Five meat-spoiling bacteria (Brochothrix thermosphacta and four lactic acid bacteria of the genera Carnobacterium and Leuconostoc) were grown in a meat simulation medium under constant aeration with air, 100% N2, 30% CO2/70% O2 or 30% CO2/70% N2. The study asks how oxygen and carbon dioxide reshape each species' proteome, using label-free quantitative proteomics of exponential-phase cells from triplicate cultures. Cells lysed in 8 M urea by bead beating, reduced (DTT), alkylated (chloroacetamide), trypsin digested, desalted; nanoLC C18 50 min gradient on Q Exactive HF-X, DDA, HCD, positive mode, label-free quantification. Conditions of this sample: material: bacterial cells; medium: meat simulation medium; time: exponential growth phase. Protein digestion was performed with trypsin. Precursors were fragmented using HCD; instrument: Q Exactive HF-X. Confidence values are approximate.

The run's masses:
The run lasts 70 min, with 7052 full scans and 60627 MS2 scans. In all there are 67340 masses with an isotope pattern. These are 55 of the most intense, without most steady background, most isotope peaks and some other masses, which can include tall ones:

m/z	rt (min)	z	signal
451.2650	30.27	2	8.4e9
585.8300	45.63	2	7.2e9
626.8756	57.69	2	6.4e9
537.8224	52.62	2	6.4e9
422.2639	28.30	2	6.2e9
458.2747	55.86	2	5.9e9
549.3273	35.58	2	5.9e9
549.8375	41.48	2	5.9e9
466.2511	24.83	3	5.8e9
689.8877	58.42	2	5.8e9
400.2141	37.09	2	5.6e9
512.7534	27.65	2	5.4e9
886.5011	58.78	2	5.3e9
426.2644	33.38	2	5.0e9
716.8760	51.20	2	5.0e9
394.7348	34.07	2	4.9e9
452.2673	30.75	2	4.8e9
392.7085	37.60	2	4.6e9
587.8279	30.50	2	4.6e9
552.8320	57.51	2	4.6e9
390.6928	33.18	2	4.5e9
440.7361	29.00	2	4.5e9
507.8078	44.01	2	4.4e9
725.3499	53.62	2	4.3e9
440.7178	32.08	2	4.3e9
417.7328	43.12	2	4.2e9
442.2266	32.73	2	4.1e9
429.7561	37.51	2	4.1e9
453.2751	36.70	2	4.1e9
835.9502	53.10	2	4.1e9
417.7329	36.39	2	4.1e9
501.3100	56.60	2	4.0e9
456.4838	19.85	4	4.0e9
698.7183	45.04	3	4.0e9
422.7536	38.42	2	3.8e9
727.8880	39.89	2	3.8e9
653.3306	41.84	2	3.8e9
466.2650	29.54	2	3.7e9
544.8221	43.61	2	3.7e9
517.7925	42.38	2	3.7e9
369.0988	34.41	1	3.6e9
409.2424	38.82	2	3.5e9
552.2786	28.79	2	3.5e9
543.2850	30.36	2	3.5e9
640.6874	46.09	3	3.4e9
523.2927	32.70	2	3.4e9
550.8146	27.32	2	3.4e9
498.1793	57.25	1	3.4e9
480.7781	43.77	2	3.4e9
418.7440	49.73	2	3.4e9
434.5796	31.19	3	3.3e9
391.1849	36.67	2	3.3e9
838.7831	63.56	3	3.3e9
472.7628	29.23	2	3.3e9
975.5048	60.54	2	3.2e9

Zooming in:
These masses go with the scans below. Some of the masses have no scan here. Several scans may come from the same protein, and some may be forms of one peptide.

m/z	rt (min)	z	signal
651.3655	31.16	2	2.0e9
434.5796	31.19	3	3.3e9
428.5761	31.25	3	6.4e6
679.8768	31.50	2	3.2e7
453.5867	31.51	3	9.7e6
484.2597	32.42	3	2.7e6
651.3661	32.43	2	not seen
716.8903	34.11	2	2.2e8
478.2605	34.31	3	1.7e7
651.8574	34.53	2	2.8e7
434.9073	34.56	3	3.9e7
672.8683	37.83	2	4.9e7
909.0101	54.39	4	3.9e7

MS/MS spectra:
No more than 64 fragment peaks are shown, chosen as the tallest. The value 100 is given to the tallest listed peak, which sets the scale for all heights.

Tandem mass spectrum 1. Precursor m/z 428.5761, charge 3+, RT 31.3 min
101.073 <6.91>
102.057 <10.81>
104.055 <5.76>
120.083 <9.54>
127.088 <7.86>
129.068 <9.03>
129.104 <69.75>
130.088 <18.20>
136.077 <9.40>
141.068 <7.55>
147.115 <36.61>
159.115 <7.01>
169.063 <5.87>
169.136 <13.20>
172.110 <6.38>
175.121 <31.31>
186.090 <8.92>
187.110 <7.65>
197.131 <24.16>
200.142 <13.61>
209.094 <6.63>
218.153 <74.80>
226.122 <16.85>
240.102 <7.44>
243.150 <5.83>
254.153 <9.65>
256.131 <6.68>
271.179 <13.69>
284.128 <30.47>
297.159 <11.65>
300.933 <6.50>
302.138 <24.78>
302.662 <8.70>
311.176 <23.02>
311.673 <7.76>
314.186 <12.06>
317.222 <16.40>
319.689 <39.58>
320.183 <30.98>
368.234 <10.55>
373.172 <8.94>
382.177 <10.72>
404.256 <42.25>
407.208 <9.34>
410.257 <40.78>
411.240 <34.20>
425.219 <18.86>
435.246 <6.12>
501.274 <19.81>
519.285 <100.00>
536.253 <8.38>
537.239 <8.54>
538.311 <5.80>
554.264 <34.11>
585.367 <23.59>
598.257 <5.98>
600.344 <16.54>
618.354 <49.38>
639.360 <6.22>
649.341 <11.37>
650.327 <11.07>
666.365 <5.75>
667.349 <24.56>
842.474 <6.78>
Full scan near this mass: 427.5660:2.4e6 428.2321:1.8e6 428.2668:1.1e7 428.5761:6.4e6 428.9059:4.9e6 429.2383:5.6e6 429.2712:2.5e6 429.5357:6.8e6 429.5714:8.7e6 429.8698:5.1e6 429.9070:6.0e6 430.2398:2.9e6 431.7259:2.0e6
Best hit: ANKQE[Dehydrated]LVDSVAK (85%)
What each peak is: 519.285: y5, 218.153: y2, 129.104: y1-H2O, 618.354: y6, 404.256: y4, 147.115: y1, 284.128: int. VDS-H2O, 302.138: int. VDS, 501.274: y5-H2O, 425.219: b4-NH3, 130.088: y1-NH3, 600.344: y6-H2O, 317.222: y3, 200.142: y2-H2O, 314.186: b3, 297.159: b3-NH3, 649.341: b6-NH3, 186.090: b2, 536.253: b5-NH3, 159.115: y3(2+), 101.073: immonium Q, 842.474: y8, 169.063: b2-NH3, 666.365: b6

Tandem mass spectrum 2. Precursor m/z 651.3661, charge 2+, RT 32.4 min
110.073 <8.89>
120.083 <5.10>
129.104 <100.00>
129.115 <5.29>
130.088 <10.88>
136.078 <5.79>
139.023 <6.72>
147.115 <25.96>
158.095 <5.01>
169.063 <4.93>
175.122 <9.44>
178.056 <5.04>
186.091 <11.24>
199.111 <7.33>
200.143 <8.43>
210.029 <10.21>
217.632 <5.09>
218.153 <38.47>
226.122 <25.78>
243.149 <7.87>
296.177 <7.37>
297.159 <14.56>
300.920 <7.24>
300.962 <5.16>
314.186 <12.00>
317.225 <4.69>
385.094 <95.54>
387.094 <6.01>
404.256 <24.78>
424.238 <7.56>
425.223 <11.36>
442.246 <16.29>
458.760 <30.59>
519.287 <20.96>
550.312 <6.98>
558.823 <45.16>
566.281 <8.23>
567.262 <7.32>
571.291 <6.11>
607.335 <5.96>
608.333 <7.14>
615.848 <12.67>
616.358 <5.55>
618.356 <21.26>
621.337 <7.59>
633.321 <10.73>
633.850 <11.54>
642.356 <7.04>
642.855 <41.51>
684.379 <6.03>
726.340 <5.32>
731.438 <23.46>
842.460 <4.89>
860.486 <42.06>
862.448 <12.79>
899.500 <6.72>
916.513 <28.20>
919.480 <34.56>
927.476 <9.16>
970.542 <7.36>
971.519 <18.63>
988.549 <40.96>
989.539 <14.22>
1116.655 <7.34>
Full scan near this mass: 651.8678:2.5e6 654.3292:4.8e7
Against scan 1, this peptide measures about 18.01 Da heavier. Shared peaks include scan 1's b2, b3, y1, y2, y3, y4, y5 and y6. Shifted by that mass: that scan's b6 to 684.379, y8 to 860.486.
Best hit: ANKQELVDSVAK (99%)
What each peak is: 129.104: y1-H2O, 558.823: y10(2+), 860.486: y8, 642.855: parent-NH3(2+), 988.549: y9, 218.153: y2, 147.115: y1, 404.256: y4, 731.438: y7, 618.356: y6, 519.287: y5, 971.519: y9-NH3, 442.246: b4, 297.159: b3-NH3, 615.848: y11(2+), 314.186: b3, 425.223: b4-NH3, 186.091: b2, 130.088: y1-NH3, 200.143: y2-H2O, 243.149: int. NK, 424.238: b4-H2O, 296.177: b3-H2O, 970.542: y9-H2O, 1116.655: y10, 642.356: parent-H2O(2+), 550.312: y10-NH3(2+), 571.291: b5, 684.379: b6, 607.335: y11-NH3(2+), 158.095: a2, 169.063: b2-NH3, 317.225: y3

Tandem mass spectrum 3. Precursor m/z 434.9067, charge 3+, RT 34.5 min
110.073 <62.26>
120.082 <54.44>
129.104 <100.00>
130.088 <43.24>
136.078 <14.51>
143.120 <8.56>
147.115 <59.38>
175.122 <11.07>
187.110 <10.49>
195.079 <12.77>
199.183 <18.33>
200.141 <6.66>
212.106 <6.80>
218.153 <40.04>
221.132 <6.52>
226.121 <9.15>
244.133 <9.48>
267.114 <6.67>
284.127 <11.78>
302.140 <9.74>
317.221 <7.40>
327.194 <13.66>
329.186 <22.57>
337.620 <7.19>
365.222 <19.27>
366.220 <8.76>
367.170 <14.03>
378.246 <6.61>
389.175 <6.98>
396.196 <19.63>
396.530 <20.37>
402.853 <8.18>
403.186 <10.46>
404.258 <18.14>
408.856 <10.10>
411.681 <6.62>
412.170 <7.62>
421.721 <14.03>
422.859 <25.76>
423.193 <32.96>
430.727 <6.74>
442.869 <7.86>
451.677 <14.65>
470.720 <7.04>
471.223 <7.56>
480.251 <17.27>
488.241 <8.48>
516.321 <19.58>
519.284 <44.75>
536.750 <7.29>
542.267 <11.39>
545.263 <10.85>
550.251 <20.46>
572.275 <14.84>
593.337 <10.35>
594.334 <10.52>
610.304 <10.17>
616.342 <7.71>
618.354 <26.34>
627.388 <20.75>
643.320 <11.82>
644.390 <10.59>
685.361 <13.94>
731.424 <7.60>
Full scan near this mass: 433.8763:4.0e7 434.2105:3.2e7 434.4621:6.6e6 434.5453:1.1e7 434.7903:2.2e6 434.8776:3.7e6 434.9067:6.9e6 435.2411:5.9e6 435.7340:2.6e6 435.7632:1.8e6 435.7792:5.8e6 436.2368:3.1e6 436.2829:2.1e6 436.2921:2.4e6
Against scan 2, this peptide measures about 0.98 Da heavier. Recurring here: that scan's y1, y2, y3, y4, y5 and y6. Moved by the same mass, divided by the ion's charge: that scan's b5 to 572.275, b6 to 685.361, y11(2+) to 616.342.
Best hit: AN[Deamidated]KQELVDSVAK (90%); ANKQ[Deamidated]ELVDSVAK (5%)
What each peak is for the first candidate: 129.104: y1-H2O, 147.115: y1, 519.284: y5, 130.088: y1-NH3, 218.153: y2, 618.354: y6, 404.258: y4, 572.275: b5, 685.361: b6, 284.127: int. VDS-H2O, 302.140: int. VDS, 366.220: y7(2+), 616.342: y11(2+), 317.221: y3, 200.141: y2-H2O

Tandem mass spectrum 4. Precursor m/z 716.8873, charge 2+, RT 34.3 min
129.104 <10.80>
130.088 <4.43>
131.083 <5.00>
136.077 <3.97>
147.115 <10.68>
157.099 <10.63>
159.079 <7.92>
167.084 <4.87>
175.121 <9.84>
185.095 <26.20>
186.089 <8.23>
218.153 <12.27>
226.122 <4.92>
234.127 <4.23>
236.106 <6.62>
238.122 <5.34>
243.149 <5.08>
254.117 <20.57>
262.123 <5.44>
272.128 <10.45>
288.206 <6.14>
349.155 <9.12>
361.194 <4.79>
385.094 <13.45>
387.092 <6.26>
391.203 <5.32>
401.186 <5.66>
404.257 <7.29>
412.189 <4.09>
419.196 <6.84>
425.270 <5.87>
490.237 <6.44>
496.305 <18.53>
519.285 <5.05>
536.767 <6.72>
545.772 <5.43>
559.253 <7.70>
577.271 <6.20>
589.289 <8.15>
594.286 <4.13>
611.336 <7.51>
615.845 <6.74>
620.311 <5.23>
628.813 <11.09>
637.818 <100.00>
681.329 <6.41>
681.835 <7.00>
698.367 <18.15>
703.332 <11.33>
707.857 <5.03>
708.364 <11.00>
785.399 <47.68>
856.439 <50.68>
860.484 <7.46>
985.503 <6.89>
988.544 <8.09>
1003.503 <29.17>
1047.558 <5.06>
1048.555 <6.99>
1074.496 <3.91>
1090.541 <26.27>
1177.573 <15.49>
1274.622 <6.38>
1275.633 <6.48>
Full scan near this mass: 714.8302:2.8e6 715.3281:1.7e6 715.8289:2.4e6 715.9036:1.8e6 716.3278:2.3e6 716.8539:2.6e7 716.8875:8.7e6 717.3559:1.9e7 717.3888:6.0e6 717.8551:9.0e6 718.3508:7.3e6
Relative to scan 2, the neutral mass is about 131.04 Da heavier. Shared peaks include scan 2's y1, y2, y4, y5, y8, y9 and y11(2+).
Best hit: MANKQELVDSVAK (90%)
What each peak is: 218.153: y2, 129.104: y1-H2O, 147.115: y1, 988.544: y9, 860.484: y8, 404.257: y4, 615.845: y11(2+), 519.285: y5, 130.088: y1-NH3
Apparently also in the isolation window: ASPSSFASSDAHLR/2 at m/z 716.86, with 159.079: b2, 175.121: y1, 288.206: y2, 425.270: y3, 496.305: y4, 577.271: b6, 611.336: y5, 698.367: y6, 785.399: y7, 856.439: y8, 1003.503: y9, 1090.541: y10, 1177.573: y11, 1274.622: y12

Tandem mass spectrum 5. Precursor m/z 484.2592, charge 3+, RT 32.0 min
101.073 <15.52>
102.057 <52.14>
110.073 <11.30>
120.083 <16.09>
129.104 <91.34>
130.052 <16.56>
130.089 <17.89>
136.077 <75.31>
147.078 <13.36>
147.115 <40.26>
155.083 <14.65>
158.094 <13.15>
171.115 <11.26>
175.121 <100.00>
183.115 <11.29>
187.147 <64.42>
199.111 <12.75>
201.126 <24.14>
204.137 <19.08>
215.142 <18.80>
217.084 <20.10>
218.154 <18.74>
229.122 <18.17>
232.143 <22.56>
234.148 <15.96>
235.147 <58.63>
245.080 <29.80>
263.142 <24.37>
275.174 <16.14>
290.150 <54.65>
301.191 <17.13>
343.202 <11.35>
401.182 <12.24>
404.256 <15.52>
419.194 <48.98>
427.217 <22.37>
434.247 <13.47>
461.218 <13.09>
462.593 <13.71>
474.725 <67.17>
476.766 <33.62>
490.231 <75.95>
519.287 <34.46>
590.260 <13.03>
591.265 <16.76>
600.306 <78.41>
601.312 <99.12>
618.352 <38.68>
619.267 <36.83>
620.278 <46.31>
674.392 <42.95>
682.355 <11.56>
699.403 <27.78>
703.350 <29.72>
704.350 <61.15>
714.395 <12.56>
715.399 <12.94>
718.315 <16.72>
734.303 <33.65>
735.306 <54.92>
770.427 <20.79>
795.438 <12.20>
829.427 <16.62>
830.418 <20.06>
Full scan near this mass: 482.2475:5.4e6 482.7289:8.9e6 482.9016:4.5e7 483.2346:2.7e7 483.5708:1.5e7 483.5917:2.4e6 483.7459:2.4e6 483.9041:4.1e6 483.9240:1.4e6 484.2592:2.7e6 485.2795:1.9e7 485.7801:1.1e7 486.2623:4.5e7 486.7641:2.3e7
Best hit: M[Oxidation]ANKQELVDSVAK with an M+2 precursor (90%)
What each peak is: 129.104: y1-H2O, 102.057: immonium E, 147.115: y1, 618.352: y6, 519.287: y5, 201.126: y2-NH3, 218.154: y2, 130.089: y1-NH3, 718.315: b6, 101.073: immonium Q, 404.256: y4, 155.083: b2-CH4SO, 461.218: b4, 715.399: y7-NH3+i, 714.395: y7-NH3

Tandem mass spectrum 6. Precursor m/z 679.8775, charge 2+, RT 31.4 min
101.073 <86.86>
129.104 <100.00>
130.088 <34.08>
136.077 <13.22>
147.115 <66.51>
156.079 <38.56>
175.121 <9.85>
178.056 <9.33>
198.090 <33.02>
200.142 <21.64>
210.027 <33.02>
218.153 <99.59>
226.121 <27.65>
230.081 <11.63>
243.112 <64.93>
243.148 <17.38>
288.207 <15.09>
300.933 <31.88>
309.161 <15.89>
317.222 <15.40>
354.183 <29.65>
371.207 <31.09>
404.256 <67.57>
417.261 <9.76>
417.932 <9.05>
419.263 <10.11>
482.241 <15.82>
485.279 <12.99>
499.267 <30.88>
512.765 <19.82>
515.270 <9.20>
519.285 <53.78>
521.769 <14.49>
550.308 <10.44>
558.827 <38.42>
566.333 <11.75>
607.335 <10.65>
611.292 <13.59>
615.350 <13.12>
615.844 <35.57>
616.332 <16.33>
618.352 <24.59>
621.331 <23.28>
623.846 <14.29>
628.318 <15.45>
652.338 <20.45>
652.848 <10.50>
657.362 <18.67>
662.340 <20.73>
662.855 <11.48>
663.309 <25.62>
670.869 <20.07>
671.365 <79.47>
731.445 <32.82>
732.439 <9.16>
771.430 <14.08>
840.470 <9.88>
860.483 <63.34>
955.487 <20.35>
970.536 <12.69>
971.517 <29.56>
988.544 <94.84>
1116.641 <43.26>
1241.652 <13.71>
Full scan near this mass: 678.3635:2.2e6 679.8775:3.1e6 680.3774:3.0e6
Compared with scan 2, this peptide measures about 57.02 Da heavier. The peaks in common include scan 2's y5, y6, y7, y8, y9, y10, y10(2+) and y11(2+). Shifted by that mass: scan 2's b2 to 243.112, b3 to 371.207, b4 to 499.267, b5 to 628.318.
Best hit: [Carbamidomethyl]-ANKQELVDSVAK (90%)
What each peak is: 129.104: y1-H2O, 218.153: y2, 988.544: y9, 101.073: a1, 671.365: parent-NH3(2+), 404.256: y4, 147.115: y1, 243.112: b2, 860.483: y8, 519.285: y5, 1116.641: y10, 558.827: y10(2+), 615.844: y11(2+), 130.088: y1-NH3, 731.445: y7, 371.207: b3, 499.267: b4, 354.183: b3-NH3, 971.517: y9-NH3, 618.352: y6, 200.142: y2-H2O, 955.487: b8, 670.869: parent-H2O(2+), 512.765: b9-H2O(2+), 243.148: int. NK, 482.241: b4-NH3, 628.318: b5, 317.222: y3, 521.769: b9(2+), 611.292: b5-NH3, 970.536: y9-H2O, 607.335: y11-NH3(2+), 550.308: y10-NH3(2+), 840.470: b7

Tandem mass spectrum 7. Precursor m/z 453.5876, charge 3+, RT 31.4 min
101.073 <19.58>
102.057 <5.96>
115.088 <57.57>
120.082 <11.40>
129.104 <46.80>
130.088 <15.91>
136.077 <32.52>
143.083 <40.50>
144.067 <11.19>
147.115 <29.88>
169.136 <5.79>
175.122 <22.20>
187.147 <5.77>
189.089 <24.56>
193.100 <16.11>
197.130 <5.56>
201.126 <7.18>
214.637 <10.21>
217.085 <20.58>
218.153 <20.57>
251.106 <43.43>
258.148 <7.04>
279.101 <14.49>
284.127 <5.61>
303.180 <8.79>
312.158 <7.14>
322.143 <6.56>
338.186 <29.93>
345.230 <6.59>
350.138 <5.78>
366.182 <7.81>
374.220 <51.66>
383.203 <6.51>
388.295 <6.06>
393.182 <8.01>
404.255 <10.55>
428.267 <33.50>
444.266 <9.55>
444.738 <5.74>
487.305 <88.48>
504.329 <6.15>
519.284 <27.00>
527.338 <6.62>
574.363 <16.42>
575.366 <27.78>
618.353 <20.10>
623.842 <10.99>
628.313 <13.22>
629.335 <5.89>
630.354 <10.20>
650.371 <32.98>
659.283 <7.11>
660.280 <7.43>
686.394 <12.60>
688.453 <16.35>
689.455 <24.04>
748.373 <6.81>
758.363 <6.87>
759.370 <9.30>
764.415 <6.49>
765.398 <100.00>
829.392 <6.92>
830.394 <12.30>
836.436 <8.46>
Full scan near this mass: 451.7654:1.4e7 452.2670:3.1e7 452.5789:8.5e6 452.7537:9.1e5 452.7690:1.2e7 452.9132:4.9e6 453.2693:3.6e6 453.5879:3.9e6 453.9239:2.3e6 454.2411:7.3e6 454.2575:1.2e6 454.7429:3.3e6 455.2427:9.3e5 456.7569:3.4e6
Best hit: [Carbamidomethyl]-ANKQELVDSVAK (25%); ANK[Carbamidomethyl]QELVDSVAK (5%)
What each peak is for the first candidate: 129.104: y1-H2O, 147.115: y1, 519.284: y5, 218.153: y2, 618.353: y6, 101.073: a1, 130.088: y1-NH3, 628.313: b5, 404.255: y4, 201.126: y2-NH3, 102.057: immonium E

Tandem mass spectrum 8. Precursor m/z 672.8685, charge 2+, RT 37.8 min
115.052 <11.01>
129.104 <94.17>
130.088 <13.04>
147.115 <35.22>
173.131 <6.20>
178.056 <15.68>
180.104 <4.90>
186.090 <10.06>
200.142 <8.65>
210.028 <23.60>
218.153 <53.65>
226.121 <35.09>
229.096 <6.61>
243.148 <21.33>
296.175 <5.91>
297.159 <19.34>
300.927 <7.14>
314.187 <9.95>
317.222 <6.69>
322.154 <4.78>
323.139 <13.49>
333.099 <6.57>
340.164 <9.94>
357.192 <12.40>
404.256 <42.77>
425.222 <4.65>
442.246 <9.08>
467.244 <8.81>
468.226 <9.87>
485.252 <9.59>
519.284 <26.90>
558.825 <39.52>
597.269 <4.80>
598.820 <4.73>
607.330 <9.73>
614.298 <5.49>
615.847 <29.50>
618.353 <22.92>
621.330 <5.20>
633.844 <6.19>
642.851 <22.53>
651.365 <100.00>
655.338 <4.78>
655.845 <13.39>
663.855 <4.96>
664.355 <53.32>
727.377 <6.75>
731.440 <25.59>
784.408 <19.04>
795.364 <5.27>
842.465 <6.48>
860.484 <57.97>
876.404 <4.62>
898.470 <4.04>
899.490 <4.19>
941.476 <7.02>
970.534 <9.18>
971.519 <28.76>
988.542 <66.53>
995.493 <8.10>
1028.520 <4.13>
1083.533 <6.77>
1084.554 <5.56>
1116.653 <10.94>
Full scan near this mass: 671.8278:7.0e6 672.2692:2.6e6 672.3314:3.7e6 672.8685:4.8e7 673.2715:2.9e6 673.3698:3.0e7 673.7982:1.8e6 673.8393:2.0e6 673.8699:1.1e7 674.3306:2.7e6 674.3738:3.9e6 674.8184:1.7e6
Compared with scan 2, the neutral mass is about 43.00 Da heavier. Shared peaks include that scan's y4, y5, y6, y7, y8, y9, y10(2+) and y11(2+). Moved by the same mass: that scan's b2 to 229.096, b3 to 357.192, b4 to 485.252, b5 to 614.298, b6 to 727.377.
Best hit: [Carbamyl]-ANKQELVDSVAK (90%)
What each peak is: 129.104: y1-H2O, 988.542: y9, 860.484: y8, 218.153: y2, 664.355: parent-NH3(2+), 404.256: y4, 558.825: y10(2+), 147.115: y1, 615.847: y11(2+), 971.519: y9-NH3, 519.284: y5, 731.440: y7, 618.353: y6, 243.148: int. NK, 130.088: y1-NH3, 357.192: b3, 115.052: b1, 340.164: b3-NH3, 468.226: b4-NH3, 607.330: y11-NH3(2+), 485.252: b4, 970.534: y9-H2O, 467.244: b4-H2O, 200.142: y2-H2O, 941.476: b8, 727.377: b6, 317.222: y3, 229.096: b2, 842.465: y8-H2O, 614.298: b5, 597.269: b5-NH3, 1028.520: b9

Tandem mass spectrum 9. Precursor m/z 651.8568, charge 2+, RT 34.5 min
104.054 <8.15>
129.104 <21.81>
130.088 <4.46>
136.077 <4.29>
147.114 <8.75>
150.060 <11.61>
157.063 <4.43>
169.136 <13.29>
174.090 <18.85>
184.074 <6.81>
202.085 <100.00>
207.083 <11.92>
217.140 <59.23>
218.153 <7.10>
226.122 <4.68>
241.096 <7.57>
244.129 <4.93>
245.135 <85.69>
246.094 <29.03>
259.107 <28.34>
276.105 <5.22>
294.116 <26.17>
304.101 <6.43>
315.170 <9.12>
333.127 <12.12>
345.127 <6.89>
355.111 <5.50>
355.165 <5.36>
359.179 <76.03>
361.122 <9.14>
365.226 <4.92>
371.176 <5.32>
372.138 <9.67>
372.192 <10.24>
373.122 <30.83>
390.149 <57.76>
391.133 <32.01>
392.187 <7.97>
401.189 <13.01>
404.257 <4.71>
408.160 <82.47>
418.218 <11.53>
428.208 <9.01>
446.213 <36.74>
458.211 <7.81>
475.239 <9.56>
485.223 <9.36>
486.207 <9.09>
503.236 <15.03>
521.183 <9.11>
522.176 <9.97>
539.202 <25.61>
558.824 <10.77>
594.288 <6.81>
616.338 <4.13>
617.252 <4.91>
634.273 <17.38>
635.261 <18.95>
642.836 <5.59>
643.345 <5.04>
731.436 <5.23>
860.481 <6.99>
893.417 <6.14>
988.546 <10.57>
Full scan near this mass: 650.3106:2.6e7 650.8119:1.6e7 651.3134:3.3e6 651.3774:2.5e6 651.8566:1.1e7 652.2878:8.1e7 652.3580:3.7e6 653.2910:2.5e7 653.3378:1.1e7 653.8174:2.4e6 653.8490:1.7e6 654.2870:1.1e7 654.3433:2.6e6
Same neutral mass as scan 3, in a different charge state and at about the same time. Shared peaks include scan 3's y1, y2, y4 and y11(2+).
Best hit: AN[Deamidated]KQELVDSVAK (90%)
What each peak is: 129.104: y1-H2O, 558.824: y10(2+), 988.546: y9, 315.170: b3, 147.114: y1, 218.153: y2, 860.481: y8, 731.436: y7, 643.345: parent-NH3(2+), 404.257: y4, 130.088: y1-NH3, 616.338: y11(2+)

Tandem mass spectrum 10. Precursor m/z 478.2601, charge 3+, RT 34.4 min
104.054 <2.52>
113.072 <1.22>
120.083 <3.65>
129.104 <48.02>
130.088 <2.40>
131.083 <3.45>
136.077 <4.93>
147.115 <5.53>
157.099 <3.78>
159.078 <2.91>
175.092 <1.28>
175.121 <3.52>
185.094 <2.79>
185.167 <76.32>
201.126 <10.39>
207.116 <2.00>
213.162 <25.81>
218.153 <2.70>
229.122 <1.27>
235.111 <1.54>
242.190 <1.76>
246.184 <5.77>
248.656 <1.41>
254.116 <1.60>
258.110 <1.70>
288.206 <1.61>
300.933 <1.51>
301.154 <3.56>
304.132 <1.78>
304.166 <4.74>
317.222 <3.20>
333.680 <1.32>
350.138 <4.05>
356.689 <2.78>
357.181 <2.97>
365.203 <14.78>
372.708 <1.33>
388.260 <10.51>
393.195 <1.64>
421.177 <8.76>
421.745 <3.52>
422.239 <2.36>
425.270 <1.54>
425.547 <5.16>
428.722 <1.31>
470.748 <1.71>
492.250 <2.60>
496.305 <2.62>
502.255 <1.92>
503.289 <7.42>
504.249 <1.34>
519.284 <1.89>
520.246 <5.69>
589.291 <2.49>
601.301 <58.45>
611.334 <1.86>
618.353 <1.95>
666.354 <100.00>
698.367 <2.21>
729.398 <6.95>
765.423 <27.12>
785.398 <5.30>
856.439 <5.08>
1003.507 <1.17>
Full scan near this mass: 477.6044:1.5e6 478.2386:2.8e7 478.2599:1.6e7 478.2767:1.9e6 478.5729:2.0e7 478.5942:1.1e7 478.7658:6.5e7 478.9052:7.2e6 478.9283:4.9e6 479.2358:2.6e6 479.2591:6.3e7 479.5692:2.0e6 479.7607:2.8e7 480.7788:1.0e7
Same neutral mass as scan 4, in a different charge state and at about the same time. The peaks in common include scan 4's y1, y2 and y5.
Best hit: MANKQELVDSVAK (90%)
What each peak is: 129.104: y1-H2O, 201.126: y2-NH3, 147.115: y1, 317.222: y3, 218.153: y2, 104.054: immonium M, 130.088: y1-NH3, 618.353: y6, 502.255: y5-NH3, 519.284: y5, 175.092: a2

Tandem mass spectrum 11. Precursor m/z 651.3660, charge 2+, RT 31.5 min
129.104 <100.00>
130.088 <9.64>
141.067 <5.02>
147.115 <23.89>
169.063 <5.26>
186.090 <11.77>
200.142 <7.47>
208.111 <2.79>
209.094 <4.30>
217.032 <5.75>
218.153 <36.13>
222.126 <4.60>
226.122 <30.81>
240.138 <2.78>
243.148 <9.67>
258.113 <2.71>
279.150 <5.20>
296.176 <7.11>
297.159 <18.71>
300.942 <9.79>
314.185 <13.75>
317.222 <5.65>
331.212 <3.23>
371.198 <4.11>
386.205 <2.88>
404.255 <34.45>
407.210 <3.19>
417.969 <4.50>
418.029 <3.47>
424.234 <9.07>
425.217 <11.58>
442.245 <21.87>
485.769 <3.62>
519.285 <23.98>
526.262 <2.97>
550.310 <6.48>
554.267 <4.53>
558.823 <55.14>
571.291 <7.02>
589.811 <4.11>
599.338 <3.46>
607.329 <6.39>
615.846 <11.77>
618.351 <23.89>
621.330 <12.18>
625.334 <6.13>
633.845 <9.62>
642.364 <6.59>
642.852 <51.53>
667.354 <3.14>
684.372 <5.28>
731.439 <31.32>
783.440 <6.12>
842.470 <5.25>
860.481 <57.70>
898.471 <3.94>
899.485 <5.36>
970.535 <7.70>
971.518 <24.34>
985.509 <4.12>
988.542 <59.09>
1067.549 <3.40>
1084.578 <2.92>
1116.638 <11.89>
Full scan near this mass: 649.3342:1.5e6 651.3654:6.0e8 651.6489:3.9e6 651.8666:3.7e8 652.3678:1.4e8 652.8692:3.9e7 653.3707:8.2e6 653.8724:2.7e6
Same precursor as scan 2. Recurring here: that scan's y5, y6, y7, y8, y9, y10, y10(2+) and y11(2+).
Best hit: ANKQELVDSVAK (99%)
What each peak is: 129.104: y1-H2O, 988.542: y9, 860.481: y8, 558.823: y10(2+), 642.852: parent-NH3(2+), 218.153: y2, 404.255: y4, 731.439: y7, 971.518: y9-NH3, 519.285: y5, 147.115: y1, 618.351: y6, 442.245: b4, 297.159: b3-NH3, 314.185: b3, 1116.638: y10, 186.090: b2, 615.846: y11(2+), 425.217: b4-NH3, 243.148: int. NK, 130.088: y1-NH3, 424.234: b4-H2O, 970.535: y9-H2O, 200.142: y2-H2O, 296.176: b3-H2O, 571.291: b5, 642.364: parent-H2O(2+), 550.310: y10-NH3(2+), 607.329: y11-NH3(2+), 783.440: b7, 317.222: y3, 684.372: b6, 169.063: b2-NH3, 842.470: y8-H2O, 554.267: b5-NH3, 985.509: b9, 371.198: int. QEL, 898.471: b8, 485.769: y9-H2O(2+), 1067.549: b10-NH3, 667.354: b6-NH3, 1084.578: b10, 386.205: int. KQE, 258.113: int. QE

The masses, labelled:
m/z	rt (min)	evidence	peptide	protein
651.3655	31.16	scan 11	ANKQELVDSVAK	DNA-binding protein HU (A0AB35G0M5)
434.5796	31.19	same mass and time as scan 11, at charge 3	ANKQELVDSVAK	DNA-binding protein HU (A0AB35G0M5)
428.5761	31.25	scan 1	ANKQE[Dehydrated]LVDSVAK	DNA-binding protein HU (A0AB35G0M5)
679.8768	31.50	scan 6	[Carbamidomethyl]-ANKQELVDSVAK	DNA-binding protein HU (A0AB35G0M5)
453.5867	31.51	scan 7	[Carbamidomethyl]-ANKQELVDSVAK (only a guess)	DNA-binding protein HU (A0AB35G0M5), if the peptide is right
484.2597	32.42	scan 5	M[Oxidation]ANKQELVDSVAK with an M+2 precursor	DNA-binding protein HU (A0AB35G0M5)
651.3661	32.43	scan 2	ANKQELVDSVAK	DNA-binding protein HU (A0AB35G0M5)
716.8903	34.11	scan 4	MANKQELVDSVAK	DNA-binding protein HU (A0AB35G0M5)
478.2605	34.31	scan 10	MANKQELVDSVAK	DNA-binding protein HU (A0AB35G0M5)
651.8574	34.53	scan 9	AN[Deamidated]KQELVDSVAK	DNA-binding protein HU (A0AB35G0M5)
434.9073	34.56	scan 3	AN[Deamidated]KQELVDSVAK (site uncertain)	DNA-binding protein HU (A0AB35G0M5)
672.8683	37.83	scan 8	[Carbamyl]-ANKQELVDSVAK	DNA-binding protein HU (A0AB35G0M5)
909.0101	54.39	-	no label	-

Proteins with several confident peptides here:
- Scans 1, 2, 3, 4, 5, 6, 8, 9, 10 and 11: 2 peptides of DNA-binding protein HU (KII88_07705, A0AB35G0M5). These scans cover residues 1-13 of its 91 residues. Scan 7 may belong here too.